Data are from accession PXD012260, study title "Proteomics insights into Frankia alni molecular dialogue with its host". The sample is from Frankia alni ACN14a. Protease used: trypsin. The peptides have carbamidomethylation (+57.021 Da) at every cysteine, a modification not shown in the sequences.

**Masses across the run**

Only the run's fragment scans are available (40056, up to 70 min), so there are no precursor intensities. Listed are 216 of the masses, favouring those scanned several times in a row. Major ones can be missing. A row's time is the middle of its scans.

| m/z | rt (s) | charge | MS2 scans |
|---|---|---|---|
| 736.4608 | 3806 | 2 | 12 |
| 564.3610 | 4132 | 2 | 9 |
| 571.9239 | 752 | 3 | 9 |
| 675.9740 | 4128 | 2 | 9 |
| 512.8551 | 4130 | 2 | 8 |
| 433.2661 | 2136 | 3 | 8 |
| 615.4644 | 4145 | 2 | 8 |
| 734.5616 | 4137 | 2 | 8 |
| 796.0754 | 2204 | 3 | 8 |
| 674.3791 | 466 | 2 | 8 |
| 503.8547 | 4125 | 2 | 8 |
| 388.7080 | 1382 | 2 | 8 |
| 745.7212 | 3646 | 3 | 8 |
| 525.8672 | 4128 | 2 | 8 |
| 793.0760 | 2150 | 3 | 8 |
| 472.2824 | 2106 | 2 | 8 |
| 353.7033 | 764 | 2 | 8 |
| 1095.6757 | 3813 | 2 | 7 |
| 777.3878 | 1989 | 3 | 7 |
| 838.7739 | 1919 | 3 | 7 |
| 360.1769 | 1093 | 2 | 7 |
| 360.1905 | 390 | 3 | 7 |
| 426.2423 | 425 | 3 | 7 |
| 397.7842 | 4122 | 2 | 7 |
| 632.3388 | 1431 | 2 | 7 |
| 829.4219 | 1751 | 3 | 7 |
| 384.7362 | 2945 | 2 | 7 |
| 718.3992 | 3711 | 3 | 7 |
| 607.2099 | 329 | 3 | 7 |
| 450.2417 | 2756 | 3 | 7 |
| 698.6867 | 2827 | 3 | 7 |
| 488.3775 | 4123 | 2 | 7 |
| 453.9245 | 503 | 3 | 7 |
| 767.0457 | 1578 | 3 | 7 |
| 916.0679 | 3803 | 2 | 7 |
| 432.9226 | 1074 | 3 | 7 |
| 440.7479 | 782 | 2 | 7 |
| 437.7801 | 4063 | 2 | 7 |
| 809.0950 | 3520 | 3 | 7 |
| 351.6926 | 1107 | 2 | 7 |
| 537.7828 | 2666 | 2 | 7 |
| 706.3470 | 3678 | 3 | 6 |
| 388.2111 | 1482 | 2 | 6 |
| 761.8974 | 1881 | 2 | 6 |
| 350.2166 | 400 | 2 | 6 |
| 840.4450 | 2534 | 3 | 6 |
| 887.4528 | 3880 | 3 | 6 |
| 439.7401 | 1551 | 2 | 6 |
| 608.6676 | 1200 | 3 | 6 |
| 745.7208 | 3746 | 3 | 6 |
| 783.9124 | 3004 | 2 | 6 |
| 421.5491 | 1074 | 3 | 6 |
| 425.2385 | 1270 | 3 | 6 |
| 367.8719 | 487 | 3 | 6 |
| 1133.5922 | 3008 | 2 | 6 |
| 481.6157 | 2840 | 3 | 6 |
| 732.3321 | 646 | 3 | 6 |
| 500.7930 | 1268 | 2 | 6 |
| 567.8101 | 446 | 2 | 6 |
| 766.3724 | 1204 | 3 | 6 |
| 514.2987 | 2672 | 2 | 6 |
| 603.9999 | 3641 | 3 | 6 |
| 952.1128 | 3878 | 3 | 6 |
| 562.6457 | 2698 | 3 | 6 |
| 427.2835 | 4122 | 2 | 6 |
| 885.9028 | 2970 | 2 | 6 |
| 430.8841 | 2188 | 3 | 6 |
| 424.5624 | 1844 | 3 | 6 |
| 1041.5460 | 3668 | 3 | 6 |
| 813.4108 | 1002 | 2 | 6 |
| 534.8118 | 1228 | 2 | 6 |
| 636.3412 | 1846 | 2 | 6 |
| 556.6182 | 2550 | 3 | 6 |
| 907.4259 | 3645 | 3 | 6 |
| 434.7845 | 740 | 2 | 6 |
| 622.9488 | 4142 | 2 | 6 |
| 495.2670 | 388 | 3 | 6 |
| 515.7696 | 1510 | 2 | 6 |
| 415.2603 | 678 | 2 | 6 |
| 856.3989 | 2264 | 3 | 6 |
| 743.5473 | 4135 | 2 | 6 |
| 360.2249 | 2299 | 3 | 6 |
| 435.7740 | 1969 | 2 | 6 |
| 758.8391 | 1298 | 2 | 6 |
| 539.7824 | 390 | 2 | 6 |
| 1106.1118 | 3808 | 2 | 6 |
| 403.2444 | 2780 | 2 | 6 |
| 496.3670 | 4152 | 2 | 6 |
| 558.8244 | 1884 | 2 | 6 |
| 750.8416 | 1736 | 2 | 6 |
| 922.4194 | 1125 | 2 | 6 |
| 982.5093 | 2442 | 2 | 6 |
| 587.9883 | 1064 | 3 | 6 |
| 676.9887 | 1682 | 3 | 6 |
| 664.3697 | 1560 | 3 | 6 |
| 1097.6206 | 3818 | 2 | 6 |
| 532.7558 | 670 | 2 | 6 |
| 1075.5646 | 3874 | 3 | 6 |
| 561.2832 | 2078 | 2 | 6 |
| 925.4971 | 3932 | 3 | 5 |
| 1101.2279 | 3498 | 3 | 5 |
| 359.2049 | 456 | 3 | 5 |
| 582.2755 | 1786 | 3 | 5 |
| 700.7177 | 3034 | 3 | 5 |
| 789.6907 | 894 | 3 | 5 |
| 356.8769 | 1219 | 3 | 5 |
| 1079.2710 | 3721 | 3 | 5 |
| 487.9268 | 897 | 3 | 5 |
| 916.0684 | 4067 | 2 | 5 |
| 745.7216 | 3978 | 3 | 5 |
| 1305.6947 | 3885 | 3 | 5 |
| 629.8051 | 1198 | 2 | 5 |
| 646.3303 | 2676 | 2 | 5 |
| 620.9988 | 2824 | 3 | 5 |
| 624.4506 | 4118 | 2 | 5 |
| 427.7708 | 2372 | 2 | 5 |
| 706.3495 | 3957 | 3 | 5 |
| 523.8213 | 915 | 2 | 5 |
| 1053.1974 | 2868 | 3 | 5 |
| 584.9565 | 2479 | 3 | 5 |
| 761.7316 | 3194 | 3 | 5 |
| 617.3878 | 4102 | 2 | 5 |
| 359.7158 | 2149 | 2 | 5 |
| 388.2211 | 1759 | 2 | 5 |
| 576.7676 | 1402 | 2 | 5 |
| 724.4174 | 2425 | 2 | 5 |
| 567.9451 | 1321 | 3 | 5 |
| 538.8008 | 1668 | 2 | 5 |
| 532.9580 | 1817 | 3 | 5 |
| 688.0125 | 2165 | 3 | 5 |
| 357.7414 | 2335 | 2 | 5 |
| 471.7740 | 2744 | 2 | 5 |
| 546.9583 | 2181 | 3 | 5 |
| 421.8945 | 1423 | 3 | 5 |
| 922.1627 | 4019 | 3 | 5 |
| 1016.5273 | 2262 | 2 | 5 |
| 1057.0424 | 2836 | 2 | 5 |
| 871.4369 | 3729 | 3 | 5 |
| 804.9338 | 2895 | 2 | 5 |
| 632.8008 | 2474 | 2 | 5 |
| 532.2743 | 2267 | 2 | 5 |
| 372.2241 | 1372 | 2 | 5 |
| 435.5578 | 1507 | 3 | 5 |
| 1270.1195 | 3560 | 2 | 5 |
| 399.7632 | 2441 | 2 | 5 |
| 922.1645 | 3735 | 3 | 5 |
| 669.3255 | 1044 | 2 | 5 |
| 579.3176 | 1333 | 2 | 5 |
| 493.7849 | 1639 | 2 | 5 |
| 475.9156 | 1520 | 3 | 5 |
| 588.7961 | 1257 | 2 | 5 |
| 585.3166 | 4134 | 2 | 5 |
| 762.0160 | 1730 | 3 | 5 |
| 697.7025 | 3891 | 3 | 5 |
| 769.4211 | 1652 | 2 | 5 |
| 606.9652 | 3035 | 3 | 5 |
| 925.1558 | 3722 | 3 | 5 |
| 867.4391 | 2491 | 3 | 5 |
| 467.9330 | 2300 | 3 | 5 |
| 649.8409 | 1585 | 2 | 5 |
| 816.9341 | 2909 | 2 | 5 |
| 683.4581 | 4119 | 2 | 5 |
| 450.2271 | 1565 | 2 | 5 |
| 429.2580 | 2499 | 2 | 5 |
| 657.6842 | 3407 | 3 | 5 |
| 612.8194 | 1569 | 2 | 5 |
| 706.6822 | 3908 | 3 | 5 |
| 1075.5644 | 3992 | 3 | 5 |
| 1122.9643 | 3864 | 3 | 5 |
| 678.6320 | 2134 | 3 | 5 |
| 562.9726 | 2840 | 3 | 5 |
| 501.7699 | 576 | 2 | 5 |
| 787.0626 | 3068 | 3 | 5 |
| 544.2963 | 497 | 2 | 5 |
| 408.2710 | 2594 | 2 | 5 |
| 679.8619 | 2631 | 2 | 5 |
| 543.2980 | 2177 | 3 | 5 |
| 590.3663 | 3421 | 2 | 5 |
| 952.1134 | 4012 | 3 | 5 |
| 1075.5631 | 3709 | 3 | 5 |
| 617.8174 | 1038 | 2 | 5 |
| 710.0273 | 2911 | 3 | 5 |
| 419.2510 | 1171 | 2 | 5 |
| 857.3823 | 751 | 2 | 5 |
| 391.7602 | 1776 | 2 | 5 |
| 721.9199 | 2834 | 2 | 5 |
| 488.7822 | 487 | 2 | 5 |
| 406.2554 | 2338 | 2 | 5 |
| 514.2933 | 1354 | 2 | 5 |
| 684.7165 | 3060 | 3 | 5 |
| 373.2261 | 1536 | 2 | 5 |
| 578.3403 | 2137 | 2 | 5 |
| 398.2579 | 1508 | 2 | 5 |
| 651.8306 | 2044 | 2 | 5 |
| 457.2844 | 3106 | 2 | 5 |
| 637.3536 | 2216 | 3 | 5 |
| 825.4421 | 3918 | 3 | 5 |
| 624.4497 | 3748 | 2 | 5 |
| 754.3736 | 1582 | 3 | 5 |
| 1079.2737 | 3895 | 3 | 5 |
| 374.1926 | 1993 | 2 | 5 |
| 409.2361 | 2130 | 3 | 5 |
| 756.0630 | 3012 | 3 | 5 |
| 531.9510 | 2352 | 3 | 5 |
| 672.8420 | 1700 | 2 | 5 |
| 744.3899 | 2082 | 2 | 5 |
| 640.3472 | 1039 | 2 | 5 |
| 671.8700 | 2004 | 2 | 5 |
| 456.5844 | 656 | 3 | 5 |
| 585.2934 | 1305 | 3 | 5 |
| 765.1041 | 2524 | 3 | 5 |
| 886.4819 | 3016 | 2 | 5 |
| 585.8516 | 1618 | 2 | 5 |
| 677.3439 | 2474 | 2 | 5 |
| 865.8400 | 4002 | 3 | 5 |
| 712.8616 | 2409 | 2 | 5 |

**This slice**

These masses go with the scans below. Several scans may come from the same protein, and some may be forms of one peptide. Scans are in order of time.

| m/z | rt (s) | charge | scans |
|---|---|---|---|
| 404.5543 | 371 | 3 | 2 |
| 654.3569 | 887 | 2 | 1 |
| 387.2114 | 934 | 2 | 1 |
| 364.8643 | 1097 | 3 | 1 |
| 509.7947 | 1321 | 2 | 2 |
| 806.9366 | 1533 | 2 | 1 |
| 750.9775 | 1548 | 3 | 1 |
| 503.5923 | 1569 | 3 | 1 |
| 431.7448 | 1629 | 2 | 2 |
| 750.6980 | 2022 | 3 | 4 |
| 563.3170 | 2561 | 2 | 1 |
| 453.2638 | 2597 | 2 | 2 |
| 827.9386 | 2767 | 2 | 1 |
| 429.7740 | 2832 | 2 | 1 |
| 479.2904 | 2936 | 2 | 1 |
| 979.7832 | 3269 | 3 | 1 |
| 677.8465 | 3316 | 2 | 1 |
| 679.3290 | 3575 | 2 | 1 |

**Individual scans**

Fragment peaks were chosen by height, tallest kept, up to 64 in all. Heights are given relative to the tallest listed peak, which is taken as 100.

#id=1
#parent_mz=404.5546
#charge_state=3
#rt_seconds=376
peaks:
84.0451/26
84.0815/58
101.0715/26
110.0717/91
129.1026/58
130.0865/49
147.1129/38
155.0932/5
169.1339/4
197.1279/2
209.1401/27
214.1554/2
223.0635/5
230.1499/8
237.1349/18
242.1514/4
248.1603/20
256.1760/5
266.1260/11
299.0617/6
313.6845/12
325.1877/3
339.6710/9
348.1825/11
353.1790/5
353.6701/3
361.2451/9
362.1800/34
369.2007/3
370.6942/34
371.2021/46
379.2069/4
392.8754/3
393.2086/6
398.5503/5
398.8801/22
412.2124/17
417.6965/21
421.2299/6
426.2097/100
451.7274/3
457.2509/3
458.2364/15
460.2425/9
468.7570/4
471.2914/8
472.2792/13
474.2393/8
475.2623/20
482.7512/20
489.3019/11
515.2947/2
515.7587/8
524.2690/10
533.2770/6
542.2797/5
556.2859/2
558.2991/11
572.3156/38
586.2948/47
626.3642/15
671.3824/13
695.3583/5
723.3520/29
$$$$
Fragment assignments:
mz,ion
426.2097,b7(2+)
110.0717,imm H
129.1026,y1-H2O
84.0815,imm K-NH3
130.0865,y1-NH3
586.2948,b5
371.2021,b3
147.1129,y1
362.1800,b6(2+)
723.3520,b6
84.0451,imm Q-NH3
101.0715,imm Q
398.8801,p-NH3(3+)
417.6965,b7-NH3(2+)
248.1603,y2
482.7512,b8(2+)
458.2364,b4
626.3642,y5
472.2792,y4-NH3
313.6845,y5(2+)
489.3019,y4
266.1260,int(QH)
558.2991,a5
524.2690,b9-H2O(2+)
361.2451,y3
474.2393,b8-NH3(2+)
471.2914,y4-H2O
230.1499,y2-H2O
421.2299,y7(2+)
533.2770,b9(2+)
353.1790,b6-H2O(2+)
398.5503,p-H2O(3+)
695.3583,a6
256.1760,b2
379.2069,int(HQL)
242.1514,int(QL)
353.6701,b6-NH3(2+)
369.2007,y6-NH3(2+)
214.1554,int(QL-CO)
Possible peptides: {"RVDSQHQLTK": "99%"}
Source protein: Fructose-1,6-bisphosphatase (glpX, Q0RCQ6)

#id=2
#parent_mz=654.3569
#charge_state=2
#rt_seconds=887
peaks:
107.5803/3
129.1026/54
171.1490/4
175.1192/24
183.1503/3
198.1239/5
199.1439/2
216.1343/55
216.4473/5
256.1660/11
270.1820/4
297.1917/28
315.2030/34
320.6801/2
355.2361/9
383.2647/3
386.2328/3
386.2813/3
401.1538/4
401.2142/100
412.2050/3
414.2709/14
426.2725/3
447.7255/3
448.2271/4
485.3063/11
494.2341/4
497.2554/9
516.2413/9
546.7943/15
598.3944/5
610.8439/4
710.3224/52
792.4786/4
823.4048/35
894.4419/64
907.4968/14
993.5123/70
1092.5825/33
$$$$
Fragment assignments:
mz,ion
401.2142,y3
993.5123,y9
894.4419,y8
216.1343,b2
710.3224,y6
823.4048,y7
315.2030,b3
1092.5825,y10
297.1917,b3-H2O
175.1192,y1
546.7943,y10(2+)
907.4968,b9
414.2709,b4
485.3063,b5
497.2554,y9(2+)
516.2413,y4
198.1239,b2-H2O
598.3944,b6
171.1490,int(VV-CO)
270.1820,int(VVA)
610.8439,y11(2+)
792.4786,b8
448.2271,y8(2+) iso1
447.7255,y8(2+)
412.2050,y7(2+)
383.2647,int(VVAL)
199.1439,int(VV)
Possible peptides: {"SKVVALGHDPER": "99%"}
Source protein: Fructose-1,6-bisphosphatase (glpX, Q0RCQ6)

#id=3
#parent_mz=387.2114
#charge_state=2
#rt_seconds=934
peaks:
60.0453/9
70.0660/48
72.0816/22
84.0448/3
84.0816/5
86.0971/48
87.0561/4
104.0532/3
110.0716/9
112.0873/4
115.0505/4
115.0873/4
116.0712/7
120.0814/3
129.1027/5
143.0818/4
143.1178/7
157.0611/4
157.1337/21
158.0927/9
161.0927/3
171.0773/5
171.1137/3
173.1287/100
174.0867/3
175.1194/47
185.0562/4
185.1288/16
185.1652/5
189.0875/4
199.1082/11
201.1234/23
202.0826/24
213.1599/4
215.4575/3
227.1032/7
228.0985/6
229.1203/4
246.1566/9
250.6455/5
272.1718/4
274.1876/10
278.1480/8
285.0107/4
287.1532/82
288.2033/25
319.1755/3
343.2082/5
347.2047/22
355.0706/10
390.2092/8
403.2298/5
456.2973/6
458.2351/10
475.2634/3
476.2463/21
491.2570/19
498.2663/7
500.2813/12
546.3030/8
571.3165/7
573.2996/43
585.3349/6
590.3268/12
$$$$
Fragment assignments:
mz,ion
173.1287,a2
287.1532,y5(2+)
70.0660,imm P
86.0971,imm L/I
175.1194,y1
573.2996,y5
201.1234,b2
347.2047,y3
476.2463,y4
199.1082,int(PE-CO)
458.2351,y4-H2O
246.1566,y2
158.0927,y1-NH3
60.0453,a1
278.1480,y5-H2O(2+)
227.1032,int(PE)
112.0873,imm R-NH3
84.0448,imm E-H2O
Possible peptides: {"SLPETAR": "99%"}
Source protein: Possible iron-chelator utilization protein (FRAAL5597, Q0RE81)

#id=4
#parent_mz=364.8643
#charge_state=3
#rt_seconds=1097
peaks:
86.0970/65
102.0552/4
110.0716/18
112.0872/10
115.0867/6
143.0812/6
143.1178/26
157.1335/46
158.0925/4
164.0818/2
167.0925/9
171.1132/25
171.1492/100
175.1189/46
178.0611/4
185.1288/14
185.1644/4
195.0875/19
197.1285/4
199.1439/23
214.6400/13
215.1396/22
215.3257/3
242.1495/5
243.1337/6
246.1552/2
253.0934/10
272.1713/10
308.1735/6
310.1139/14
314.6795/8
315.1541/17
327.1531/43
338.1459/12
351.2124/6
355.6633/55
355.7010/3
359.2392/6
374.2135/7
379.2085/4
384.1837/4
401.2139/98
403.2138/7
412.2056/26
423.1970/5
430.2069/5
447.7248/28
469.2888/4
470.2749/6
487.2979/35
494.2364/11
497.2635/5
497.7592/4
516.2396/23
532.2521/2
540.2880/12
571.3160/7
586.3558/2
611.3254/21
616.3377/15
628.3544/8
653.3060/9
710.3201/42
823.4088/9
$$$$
Against scan 2, the neutral mass is about 215.13 Da lighter. The peaks in common include that scan's y1, y3, y4, y6, y7, y7(2+), y8(2+) and y9(2+). Moved by the same mass: scan 2's b4 to 199.1439 (b2 here).
Fragment assignments:
mz,ion
171.1492,a2
401.2139,y3
86.0970,imm L/I
355.6633,y6(2+)
157.1335,int(AL-CO)
175.1189,y1
327.1531,y5(2+)
710.3201,y6
447.7248,y8(2+)
143.1178,int(VA-CO)
412.2056,y7(2+)
171.1132,int(VA)
516.2396,y4
199.1439,b2
195.0875,int(GH)
110.0716,imm H
310.1139,int(GHD)
185.1288,int(AL)
253.0934,int(HD)
112.0872,imm R-NH3
823.4088,y7
167.0925,int(GH-CO)
653.3060,y5
308.1735,int(LGH)
497.2635,y9(2+)
423.1970,int(LGHD)
242.1495,int(ALG)
102.0552,imm E
384.1837,y3-NH3
379.2085,int(ALGH)
158.0925,y1-NH3
Possible peptides: {"VVALGHDPER": "99%"}
Source protein: Fructose-1,6-bisphosphatase (glpX, Q0RCQ6)

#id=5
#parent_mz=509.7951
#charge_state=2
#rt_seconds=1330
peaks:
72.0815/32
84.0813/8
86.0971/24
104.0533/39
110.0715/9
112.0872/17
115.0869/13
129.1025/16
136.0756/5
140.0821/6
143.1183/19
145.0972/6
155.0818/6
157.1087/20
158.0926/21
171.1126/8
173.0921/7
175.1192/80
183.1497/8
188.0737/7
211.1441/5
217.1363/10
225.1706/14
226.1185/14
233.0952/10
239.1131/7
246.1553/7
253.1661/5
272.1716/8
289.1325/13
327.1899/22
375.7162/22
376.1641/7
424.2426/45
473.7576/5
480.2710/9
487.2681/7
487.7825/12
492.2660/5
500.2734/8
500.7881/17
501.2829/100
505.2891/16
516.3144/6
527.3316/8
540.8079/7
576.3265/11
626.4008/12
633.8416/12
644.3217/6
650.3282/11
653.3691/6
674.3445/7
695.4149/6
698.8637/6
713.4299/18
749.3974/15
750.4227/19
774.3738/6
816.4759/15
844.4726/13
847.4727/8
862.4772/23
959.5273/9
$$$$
Fragment assignments:
mz,ion
501.2829,p-NH3(2+)
175.1192,y1
104.0533,imm M
72.0815,imm V
86.0971,imm L/I
862.4772,y8
158.0926,y1-NH3
157.1087,y1-H2O
713.4299,b7
500.7881,p-H2O(2+)
112.0872,imm R-NH3
749.3974,y7
816.4759,a8
844.4726,b8
289.1325,y2-NH3
626.4008,b6
650.3282,y6
527.3316,b5
376.1641,y3-NH3
695.4149,b7-H2O
253.1661,b2-NH3
492.2660,y4
Possible peptides: {"RLVGTVSMR": "99%"}
Source protein: Fructose-1,6-bisphosphatase (glpX, Q0RCQ6)

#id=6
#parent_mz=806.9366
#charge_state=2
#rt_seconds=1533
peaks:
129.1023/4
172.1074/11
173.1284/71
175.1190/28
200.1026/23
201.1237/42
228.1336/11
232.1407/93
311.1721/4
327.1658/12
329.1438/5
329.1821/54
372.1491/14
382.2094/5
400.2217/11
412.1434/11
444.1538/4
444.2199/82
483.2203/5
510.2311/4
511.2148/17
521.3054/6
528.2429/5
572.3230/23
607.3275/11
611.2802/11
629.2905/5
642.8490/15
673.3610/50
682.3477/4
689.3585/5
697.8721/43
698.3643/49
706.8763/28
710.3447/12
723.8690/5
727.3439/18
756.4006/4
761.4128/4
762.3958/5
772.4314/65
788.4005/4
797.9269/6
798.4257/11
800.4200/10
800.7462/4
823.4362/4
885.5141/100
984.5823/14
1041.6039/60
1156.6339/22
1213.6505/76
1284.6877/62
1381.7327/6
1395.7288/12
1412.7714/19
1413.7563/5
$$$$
Fragment assignments:
mz,ion
885.5141,y8
232.1407,y2
444.2199,y4
1213.6505,y12
173.1284,a2
772.4314,y7
1284.6877,y13
1041.6039,y10
329.1821,b3
673.3610,y6
698.3643,y14-NH3(2+)
697.8721,y14-H2O(2+)
201.1237,b2
175.1190,y1
706.8763,y14(2+)
200.1026,int(QA)
1156.6339,y11
642.8490,y13(2+)
984.5823,y9
372.1491,int(QAGD)
1395.7288,y14-NH3
710.3447,b8-H2O
172.1074,int(QA-CO)
228.1336,int(VQ)
611.2802,b7-H2O
400.2217,b4
798.4257,p-NH3(2+)
607.3275,y12(2+)
521.3054,y10(2+)
797.9269,p-H2O(2+)
1381.7327,b14
329.1438,int(GDGV)
382.2094,b4-H2O
629.2905,b7
823.4362,b9-H2O
311.1721,b3-H2O
Possible peptides: {"TVQAGDGVIVTKPDGR": "99%"}
Source protein: Possible iron-chelator utilization protein (FRAAL5597, Q0RE81)

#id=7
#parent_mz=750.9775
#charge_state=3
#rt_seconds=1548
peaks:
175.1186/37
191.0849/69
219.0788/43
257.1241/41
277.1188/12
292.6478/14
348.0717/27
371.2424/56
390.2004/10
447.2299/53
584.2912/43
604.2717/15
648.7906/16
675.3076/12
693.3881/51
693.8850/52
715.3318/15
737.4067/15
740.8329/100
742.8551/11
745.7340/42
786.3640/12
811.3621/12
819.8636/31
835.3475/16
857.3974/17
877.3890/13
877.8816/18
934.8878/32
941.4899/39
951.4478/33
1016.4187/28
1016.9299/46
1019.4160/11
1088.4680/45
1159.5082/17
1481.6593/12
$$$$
Fragment assignments:
mz,ion
740.8329,y15(2+)
191.0849,a2
447.2299,y5
1088.4680,y11
219.0788,b2
584.2912,y6
175.1186,y1
934.8878,y19(2+)
819.8636,y17(2+)
1016.4187,y20(2+)
857.3974,y9
1159.5082,y12
648.7906,y13(2+)
715.3318,y7
292.6478,y6(2+)
877.3890,y18(2+)
811.3621,y17-NH3(2+)
786.3640,y8
Possible peptides: {"SMYDDGTPSHAACAAMHGSGAR via the M+1 peak": "99%"}
Source protein: TetR-family transcriptional regulator (FRAAL4097, Q0RID1)

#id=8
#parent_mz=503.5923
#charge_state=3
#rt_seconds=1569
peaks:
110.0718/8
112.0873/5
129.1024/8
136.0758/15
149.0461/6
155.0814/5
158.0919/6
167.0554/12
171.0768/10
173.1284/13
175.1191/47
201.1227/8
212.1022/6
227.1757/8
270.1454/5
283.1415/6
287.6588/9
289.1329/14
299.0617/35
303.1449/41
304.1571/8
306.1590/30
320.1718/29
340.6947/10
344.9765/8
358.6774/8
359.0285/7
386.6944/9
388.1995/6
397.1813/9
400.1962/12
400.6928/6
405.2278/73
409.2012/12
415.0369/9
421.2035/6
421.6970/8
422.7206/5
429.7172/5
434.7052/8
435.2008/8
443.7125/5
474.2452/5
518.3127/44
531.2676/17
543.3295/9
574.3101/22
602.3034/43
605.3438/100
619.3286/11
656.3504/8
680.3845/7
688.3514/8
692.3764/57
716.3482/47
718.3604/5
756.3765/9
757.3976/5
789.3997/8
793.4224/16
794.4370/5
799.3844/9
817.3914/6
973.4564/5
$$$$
Fragment assignments:
mz,ion
605.3438,y5
405.2278,y3
692.3764,y6
175.1191,y1
716.3482,b7
518.3127,y4
602.3034,b6
303.1449,b2-NH3
306.1590,y2
320.1718,b2
574.3101,a6
531.2676,b5
793.4224,y7
136.0758,imm Y
289.1329,y2-NH3
173.1284,int(SL-CO)
400.1962,b3-NH3
409.2012,b8(2+)
799.3844,b8-H2O
397.1813,int(PGGAN)
201.1227,int(SL)
358.6774,b7(2+)
688.3514,a7
789.3997,a8
158.0919,y1-NH3
817.3914,b8
212.1022,int(PGG)
388.1995,y3-NH3
283.1415,int(PGGA)
155.0814,int(PG)
973.4564,b10-H2O
443.7125,b9-H2O(2+)
474.2452,b4
112.0873,imm R-NH3
Possible peptides: {"YRPGGANTSSLVMR": "99%"}
Source protein: Fructose-1,6-bisphosphatase (glpX, Q0RCQ6)

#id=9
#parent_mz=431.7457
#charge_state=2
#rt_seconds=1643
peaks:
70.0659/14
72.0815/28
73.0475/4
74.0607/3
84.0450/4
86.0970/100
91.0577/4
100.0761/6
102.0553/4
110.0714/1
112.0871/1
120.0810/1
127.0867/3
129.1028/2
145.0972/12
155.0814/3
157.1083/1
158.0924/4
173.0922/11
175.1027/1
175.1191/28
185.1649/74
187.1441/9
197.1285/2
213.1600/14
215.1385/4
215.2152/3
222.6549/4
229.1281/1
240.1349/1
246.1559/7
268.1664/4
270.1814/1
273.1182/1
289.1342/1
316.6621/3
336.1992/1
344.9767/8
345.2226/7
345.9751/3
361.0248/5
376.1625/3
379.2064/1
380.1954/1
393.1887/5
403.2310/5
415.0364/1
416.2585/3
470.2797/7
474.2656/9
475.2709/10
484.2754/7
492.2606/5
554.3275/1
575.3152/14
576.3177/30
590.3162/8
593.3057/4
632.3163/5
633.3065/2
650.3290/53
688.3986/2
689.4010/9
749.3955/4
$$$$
Compared with scan 5, the neutral mass is about 156.10 Da lighter. The peaks in common include scan 5's y1, y4, y6 and y7.
Fragment assignments:
mz,ion
86.0970,imm L/I
185.1649,a2
650.3290,y6
175.1191,y1
72.0815,imm V
213.1600,b2
393.1887,y3
492.2606,y4
632.3163,y6-H2O
158.0924,y1-NH3
593.3057,y5
749.3955,y7
376.1625,y3-NH3
316.6621,y6-H2O(2+)
74.0607,imm T
633.3065,y6-NH3
157.1083,y1-H2O
112.0871,imm R-NH3
270.1814,b3
289.1342,y2-NH3
Possible peptides: {"LVGTVSMR": "99%"}
Source protein: Fructose-1,6-bisphosphatase (glpX, Q0RCQ6)
Another precursor seems to contribute: ATITALDR/2 at m/z 430.75, with b2 173.0922, y3 403.2310, y4 474.2656, y5 575.3152, y6 688.3986

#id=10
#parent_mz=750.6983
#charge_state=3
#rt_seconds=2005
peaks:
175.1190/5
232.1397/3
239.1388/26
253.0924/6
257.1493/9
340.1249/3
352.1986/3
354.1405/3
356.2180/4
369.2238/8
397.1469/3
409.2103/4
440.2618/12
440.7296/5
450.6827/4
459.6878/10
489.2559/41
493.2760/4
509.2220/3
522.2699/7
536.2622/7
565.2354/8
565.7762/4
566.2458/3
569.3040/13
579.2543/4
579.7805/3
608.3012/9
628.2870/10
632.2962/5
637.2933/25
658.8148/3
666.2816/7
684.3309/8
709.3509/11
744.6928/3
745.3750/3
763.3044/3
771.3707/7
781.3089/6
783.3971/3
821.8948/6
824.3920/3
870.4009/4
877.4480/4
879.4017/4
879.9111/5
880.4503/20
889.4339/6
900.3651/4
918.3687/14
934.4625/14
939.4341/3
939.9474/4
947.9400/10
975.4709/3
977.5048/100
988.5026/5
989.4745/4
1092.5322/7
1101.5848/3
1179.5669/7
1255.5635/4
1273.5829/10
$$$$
Fragment assignments:
mz,ion
977.5048,y9
489.2559,y9(2+)
239.1388,b2-H2O
637.2933,b12(2+)
880.4503,y8
934.4625,b9
569.3040,y5
440.2618,y4
709.3509,b6
628.2870,b12-H2O(2+)
947.9400,y18(2+)
1273.5829,b12
257.1493,b2
608.3012,b5
565.2354,int(PAGHSD)
684.3309,y6
369.2238,y3
1179.5669,y11
1092.5322,y10
771.3707,y15(2+)
536.2622,b10(2+)
253.0924,int(HD)
821.8948,y16(2+)
632.2962,y18(3+)
440.7296,y8(2+)
879.9111,y17(2+) iso1
175.1190,y1
493.2760,b4
877.4480,b8
409.2103,int(DPPV)
356.2180,b3
870.4009,y17-H2O(2+)
879.4017,y17(2+)
1255.5635,b12-H2O
579.7805,b11(2+)
783.3971,y7
354.1405,int(HDT)
744.6928,p-H2O(3+)
352.1986,y3-NH3
340.1249,int(HSD)
397.1469,int(GHSD)
658.8148,y12(2+)
Possible peptides: {"[Acetyl]-TLVHDTPAGHSDPPVDEAPPR": "99%"}
Source protein: Cytochrome c oxidase subunit 1 (ctaD, Q0RI82)

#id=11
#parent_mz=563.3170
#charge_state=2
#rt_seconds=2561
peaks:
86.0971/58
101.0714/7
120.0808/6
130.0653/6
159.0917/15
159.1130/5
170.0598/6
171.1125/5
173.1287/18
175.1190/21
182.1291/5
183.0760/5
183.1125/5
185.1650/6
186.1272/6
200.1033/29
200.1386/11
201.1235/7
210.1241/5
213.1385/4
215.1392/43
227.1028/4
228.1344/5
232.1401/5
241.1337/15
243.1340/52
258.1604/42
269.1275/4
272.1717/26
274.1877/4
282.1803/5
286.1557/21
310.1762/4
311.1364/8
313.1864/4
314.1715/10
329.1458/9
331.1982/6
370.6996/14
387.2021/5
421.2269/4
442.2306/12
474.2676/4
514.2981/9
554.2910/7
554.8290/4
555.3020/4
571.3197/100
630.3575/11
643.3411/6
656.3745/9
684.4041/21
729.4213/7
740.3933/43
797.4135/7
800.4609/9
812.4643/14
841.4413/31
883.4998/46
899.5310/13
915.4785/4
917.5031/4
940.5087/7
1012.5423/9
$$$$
Fragment assignments:
mz,ion
571.3197,y5
86.0971,imm L/I
243.1340,b2
883.4998,y8
215.1392,a2
200.1033,int(AQ)
684.4041,y6
175.1190,y1
812.4643,y7
442.2306,b4
314.1715,b3
329.1458,int(EAQ)
1012.5423,y9
311.1364,int(EAQ-H2O)
554.2910,y5-NH3
101.0714,imm Q
171.1125,int(GL)
313.1864,int(AQI)
474.2676,y4
Possible peptides: {"IEAQIPGLER": "99%"}
Source protein: Organic hydroperoxide resistance protein (Partial) (FRAAL0026, Q0RUN0)
Another precursor seems to contribute: QVVAVLEAAAR/2 at m/z 563.83, with b2 228.1344, y6 630.3575, y7 729.4213, y8 800.4609, y9 899.5310

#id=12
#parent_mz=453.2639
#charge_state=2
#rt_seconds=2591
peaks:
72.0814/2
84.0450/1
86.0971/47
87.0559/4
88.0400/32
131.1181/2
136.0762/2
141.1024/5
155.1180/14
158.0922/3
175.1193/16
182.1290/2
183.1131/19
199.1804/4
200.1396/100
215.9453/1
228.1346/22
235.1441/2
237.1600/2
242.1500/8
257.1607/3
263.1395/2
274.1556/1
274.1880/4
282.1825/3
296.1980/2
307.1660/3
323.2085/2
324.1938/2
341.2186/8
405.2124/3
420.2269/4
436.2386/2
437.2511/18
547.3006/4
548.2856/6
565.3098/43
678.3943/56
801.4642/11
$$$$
Fragment assignments:
mz,ion
200.1396,a2
678.3943,y5
86.0971,imm L/I
565.3098,y4
228.1346,b2
437.2511,y3
175.1193,y1
341.2186,b3
242.1500,int(LQ)
548.2856,y4-NH3
420.2269,y3-NH3
274.1880,y2
547.3006,y4-H2O
87.0559,a1
257.1607,y2-NH3
405.2124,int(LQY)
158.0922,y1-NH3
72.0814,imm V
235.1441,int(YV-CO)
263.1395,int(YV)
323.2085,b3-H2O
324.1938,b3-NH3
136.0762,imm Y
84.0450,imm Q-NH3
Possible peptides: {"NLLQYVR": "99%"}
Source protein: Cytochrome c oxidase subunit 1 (ctaD, Q0RI82)

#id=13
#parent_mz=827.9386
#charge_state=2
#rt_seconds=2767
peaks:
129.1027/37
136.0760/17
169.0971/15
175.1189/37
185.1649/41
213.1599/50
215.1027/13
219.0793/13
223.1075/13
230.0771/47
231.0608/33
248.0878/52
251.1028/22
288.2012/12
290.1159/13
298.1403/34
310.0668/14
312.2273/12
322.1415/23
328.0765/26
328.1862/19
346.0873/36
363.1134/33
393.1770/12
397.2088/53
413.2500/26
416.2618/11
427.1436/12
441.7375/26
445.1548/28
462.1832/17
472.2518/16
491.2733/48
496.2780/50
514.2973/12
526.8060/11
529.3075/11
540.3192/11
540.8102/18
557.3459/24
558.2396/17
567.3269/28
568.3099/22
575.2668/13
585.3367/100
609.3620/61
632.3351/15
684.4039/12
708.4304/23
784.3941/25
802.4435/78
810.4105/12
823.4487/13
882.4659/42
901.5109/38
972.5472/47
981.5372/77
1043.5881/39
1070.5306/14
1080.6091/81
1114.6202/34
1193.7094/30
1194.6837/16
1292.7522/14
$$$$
Fragment assignments:
mz,ion
585.3367,b6
1080.6091,b11
981.5372,b10
609.3620,int(PAEVVL)
397.2088,int(PAEV)
248.0878,y2
496.2780,int(PAEVV)
213.1599,int(VL)
491.2733,b10(2+)
230.0771,y2-H2O
882.4659,b9
185.1649,int(VL-CO)
346.0873,y3-NH3
298.1403,int(PAE)
363.1134,y3
231.0608,y2-NH3
445.1548,y4-NH3
567.3269,b6-H2O
413.2500,int(KGNI)
441.7375,b9(2+)
568.3099,b6-NH3
328.1862,int(EVV)
540.8102,b11(2+)
558.2396,y5-NH3
462.1832,y4
472.2518,b5
169.0971,int(PA)
1292.7522,b13
1070.5306,y10
575.2668,y5
215.1027,int(VD)
312.2273,int(VVL)
Possible peptides: {"ATKGNIPAEVVLVDND": "99%"}
Source protein: Organic hydroperoxide resistance protein (Partial) (FRAAL0026, Q0RUN0)

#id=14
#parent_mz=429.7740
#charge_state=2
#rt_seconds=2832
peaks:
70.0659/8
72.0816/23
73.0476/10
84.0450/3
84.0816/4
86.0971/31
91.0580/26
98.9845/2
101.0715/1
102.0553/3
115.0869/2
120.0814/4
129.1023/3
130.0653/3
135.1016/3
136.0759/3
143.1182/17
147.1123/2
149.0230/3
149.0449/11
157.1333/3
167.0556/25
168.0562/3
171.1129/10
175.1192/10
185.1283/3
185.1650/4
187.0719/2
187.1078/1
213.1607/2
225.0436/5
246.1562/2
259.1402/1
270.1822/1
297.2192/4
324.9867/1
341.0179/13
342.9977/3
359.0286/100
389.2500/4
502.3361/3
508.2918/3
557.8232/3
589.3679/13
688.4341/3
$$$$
Fragment assignments:
mz,ion
86.0971,imm L/I
72.0816,imm V
143.1182,a2
589.3679,y5
175.1192,y1
171.1129,b2
389.2500,y3
502.3361,y4
688.4341,y6
259.1402,y2-NH3
270.1822,b3
Possible peptides: {"GLVSILTR": "99%"}
Source protein: TetR-family transcriptional regulator (FRAAL4097, Q0RID1)

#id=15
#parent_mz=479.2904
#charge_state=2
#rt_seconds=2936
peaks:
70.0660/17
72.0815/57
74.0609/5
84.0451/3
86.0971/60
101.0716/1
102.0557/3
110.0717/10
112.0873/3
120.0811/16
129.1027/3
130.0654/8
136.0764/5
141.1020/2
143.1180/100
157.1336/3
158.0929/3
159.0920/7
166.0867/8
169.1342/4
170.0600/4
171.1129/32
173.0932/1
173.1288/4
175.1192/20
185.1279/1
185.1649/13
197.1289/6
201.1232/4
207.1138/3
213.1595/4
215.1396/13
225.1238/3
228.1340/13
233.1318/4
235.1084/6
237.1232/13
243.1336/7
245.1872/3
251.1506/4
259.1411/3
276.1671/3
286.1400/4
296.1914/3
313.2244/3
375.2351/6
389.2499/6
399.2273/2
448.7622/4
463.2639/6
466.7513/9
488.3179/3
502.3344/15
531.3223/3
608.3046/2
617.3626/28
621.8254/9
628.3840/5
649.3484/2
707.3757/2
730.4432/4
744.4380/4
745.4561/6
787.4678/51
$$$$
Fragment assignments:
mz,ion
143.1180,a2
86.0971,imm L/I
72.0815,imm V
787.4678,y7
171.1129,b2
617.3626,y5
175.1192,y1
502.3344,y4
215.1396,int(LT)
228.1340,b3
389.2499,y3
197.1289,int(LT-H2O)
74.0609,imm T
730.4432,y6
286.1400,int(GID)
259.1411,y2-NH3
112.0873,imm R-NH3
276.1671,y2
158.0929,y1-NH3
399.2273,int(GIDL)
Possible peptides: {"AVGIDLLTR": "99%"}
Source protein: Putative S-adenosyl-L-methionine-dependent methyltransferase FRAAL5401 (FRAAL5401, Q0RES2)

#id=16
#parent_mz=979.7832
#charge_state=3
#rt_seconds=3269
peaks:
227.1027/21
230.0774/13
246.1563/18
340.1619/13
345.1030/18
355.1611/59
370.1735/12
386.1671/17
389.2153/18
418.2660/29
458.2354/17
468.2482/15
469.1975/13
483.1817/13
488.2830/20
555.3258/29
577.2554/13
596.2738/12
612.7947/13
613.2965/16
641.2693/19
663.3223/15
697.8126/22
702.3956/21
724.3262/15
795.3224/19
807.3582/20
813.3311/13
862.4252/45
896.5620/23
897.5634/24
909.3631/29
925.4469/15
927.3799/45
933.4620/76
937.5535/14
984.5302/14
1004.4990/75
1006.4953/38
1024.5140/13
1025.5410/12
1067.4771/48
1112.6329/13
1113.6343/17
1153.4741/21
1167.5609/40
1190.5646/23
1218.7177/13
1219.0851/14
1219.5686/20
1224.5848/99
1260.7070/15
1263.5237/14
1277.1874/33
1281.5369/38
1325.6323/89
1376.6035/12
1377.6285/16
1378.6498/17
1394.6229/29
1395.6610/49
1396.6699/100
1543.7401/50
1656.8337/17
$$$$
Fragment assignments:
mz,ion
1396.6699,y13
1224.5848,y11
1325.6323,y12
933.4620,y8
1004.4990,y9
355.1611,int(PEQ)
1543.7401,y14
862.4252,y7
927.3799,b11
1167.5609,y10
1281.5369,b14
555.3258,y5
1394.6229,b15
909.3631,b11-H2O
418.2660,y4
1190.5646,y22(2+)
1153.4741,b13
702.3956,y6
227.1027,int(PE)
795.3224,b10-H2O
345.1030,int(GGDD)
1378.6498,y13-H2O
386.1671,b5
1656.8337,y15
613.2965,y11(2+) iso1
663.3223,y12(2+)
468.2482,int(PEQL)
1263.5237,b14-H2O
1219.0851,y23(2+)
612.7947,y11(2+)
230.0774,int(GGD)
813.3311,b10
483.1817,b6-H2O
1376.6035,b15-H2O
370.1735,int(PGTN)
Possible peptides: {"GVGGDDGPGTNPEQLFATGYAACFHSALK": "99%"}
Source protein: Organic hydroperoxide resistance protein (Partial) (FRAAL0026, Q0RUN0)
Another precursor seems to contribute: LLTGALRPDPAIYGFGGGDPYGYEPDAR/3 at m/z 980.15, with y2 246.1563, y4 458.2354, b9 937.5535, y9 1067.4771, b12 1218.7177

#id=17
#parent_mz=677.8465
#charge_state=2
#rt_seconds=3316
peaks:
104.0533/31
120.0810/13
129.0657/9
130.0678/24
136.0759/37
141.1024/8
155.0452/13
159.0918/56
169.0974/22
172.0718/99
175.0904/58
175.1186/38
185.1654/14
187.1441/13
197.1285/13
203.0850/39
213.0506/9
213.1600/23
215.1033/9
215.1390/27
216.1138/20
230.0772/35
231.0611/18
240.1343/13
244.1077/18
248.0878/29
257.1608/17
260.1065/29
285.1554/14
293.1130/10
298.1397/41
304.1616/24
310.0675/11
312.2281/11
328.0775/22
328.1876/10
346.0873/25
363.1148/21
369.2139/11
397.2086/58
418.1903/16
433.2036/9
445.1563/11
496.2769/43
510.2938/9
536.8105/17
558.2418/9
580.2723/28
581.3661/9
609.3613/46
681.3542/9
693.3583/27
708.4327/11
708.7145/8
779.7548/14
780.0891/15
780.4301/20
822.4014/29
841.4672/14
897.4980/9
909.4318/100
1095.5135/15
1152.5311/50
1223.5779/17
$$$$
Relative to scan 13, the neutral mass is about 300.18 Da lighter. Shared peaks include that scan's y2 and y3. Moved by the same mass: scan 13's b5 to 172.0718 (b2 here), b6 to 285.1554 (b3 here), b10 to 681.3542 (b7 here), b11 to 780.4301 (b8 here).
Fragment assignments:
mz,ion
172.0718,b2
397.2086,int(PAEV)
609.3613,int(PAEVVL)
496.2769,int(PAEVV)
298.1397,int(PAE)
230.0772,y2-H2O
248.0878,y2
346.0873,y3-NH3
363.1148,y3
780.4301,b8
231.0611,y2-NH3
257.1608,a3
285.1554,b3
155.0452,b2-NH3
445.1563,y4-NH3
312.2281,int(VVL)
328.1876,int(EVV)
558.2418,y5-NH3
681.3542,b7
Possible peptides: {"GNIPAEVVLVDND": "99%"}
Source protein: Organic hydroperoxide resistance protein (Partial) (FRAAL0026, Q0RUN0)
Another precursor seems to contribute: MAGWSELFEER/2 at m/z 677.81, with y1 175.1186, b2 203.0850, b3 260.1065, y2 304.1616, y3 433.2036, y4 580.2723, y5 693.3583, y6 822.4014, y7 909.4318, y8 1095.5135, y9 1152.5311, y10 1223.5779

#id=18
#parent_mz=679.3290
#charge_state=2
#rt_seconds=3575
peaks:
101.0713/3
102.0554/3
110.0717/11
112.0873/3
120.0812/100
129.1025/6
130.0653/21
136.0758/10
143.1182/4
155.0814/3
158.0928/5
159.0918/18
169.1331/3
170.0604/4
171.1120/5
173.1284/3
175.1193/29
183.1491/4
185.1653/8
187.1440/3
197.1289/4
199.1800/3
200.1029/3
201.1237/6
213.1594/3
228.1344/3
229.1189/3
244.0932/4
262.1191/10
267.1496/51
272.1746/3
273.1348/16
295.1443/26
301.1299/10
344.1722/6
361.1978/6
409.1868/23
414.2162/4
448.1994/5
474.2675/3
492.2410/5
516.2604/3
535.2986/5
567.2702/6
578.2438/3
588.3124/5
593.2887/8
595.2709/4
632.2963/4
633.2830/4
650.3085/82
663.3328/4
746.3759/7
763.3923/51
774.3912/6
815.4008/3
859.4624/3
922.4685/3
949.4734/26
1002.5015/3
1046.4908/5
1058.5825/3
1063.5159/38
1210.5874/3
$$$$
Fragment assignments:
mz,ion
120.0812,imm F
650.3085,y5
763.3923,y6
267.1496,a2
1063.5159,y8
175.1193,y1
295.1443,b2
949.4734,y7
409.1868,b3
159.0918,imm W
273.1348,int(NW-CO)
301.1299,int(NW)
262.1191,int(FN)
593.2887,y4
567.2702,a4
344.1722,y2-NH3
361.1978,y2
1046.4908,y8-NH3
448.1994,int(FNW)
158.0928,y1-NH3
492.2410,y3
171.1120,int(IG)
595.2709,b4
633.2830,y5-NH3
414.2162,int(NWI)
143.1182,int(IG-CO)
632.2963,y5-H2O
1210.5874,y9
112.0873,imm R-NH3
578.2438,b4-NH3
Possible peptides: {"FFNWIGTMWR": "99%"}
Source protein: Cytochrome c oxidase subunit 1 (ctaD, Q0RI82)

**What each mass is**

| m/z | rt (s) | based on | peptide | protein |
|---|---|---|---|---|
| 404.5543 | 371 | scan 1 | RVDSQHQLTK | glpX |
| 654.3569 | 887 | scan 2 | SKVVALGHDPER | glpX |
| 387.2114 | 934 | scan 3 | SLPETAR | Possible iron-chelator utilization protein (Q0RE81) |
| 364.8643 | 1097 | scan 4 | VVALGHDPER | glpX |
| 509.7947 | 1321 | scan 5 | RLVGTVSMR | glpX |
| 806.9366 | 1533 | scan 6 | TVQAGDGVIVTKPDGR | Possible iron-chelator utilization protein (Q0RE81) |
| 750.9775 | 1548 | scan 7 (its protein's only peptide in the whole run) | SMYDDGTPSHAACAAMHGSGAR via the M+1 peak | TetR-family transcriptional regulator (Q0RID1) (rests on one peptide) |
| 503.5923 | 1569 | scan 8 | YRPGGANTSSLVMR | glpX |
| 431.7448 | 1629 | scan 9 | LVGTVSMR | glpX |
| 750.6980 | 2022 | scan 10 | [Acetyl]-TLVHDTPAGHSDPPVDEAPPR | ctaD |
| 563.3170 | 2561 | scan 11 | IEAQIPGLER | Organic hydroperoxide resistance protein (Partial) (Q0RUN0) |
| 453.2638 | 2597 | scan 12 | NLLQYVR | ctaD |
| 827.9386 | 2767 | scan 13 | ATKGNIPAEVVLVDND | Organic hydroperoxide resistance protein (Partial) (Q0RUN0) |
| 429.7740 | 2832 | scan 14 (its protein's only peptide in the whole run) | GLVSILTR | TetR-family transcriptional regulator (Q0RID1) (rests on one peptide) |
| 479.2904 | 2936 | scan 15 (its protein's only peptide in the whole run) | AVGIDLLTR | FRAAL5401 (rests on one peptide) |
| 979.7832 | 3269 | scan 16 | GVGGDDGPGTNPEQLFATGYAACFHSALK | Organic hydroperoxide resistance protein (Partial) (Q0RUN0) |
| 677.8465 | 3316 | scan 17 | GNIPAEVVLVDND | Organic hydroperoxide resistance protein (Partial) (Q0RUN0) |
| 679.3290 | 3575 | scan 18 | FFNWIGTMWR | ctaD |

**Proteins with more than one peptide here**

- Scans 1, 2, 4, 5, 8 and 9: 6 peptides of Fructose-1,6-bisphosphatase (glpX, Q0RCQ6). These scans cover residues 53-61, 253-264, 295-308 and 316-325 of its 334 residues.
- Scans 3 and 6: 2 peptides of Possible iron-chelator utilization protein (FRAAL5597, Q0RE81). These scans cover residues 92-107 and 135-141 of its 236 residues.
- Scans 7 and 14: 2 peptides of TetR-family transcriptional regulator (FRAAL4097, Q0RID1). These scans cover residues 117-146 of its 209 residues.
- Scans 10, 12 and 18: 3 peptides of Cytochrome c oxidase subunit 1 (ctaD, Q0RI82). These scans cover residues 2-22, 26-32 and 340-349 of its 572 residues.
- Scans 11, 13, 16 and 17: 4 peptides of Organic hydroperoxide resistance protein (Partial) (FRAAL0026, Q0RUN0). These scans cover residues 10-38, 73-82 and 101-116 of its 116 residues.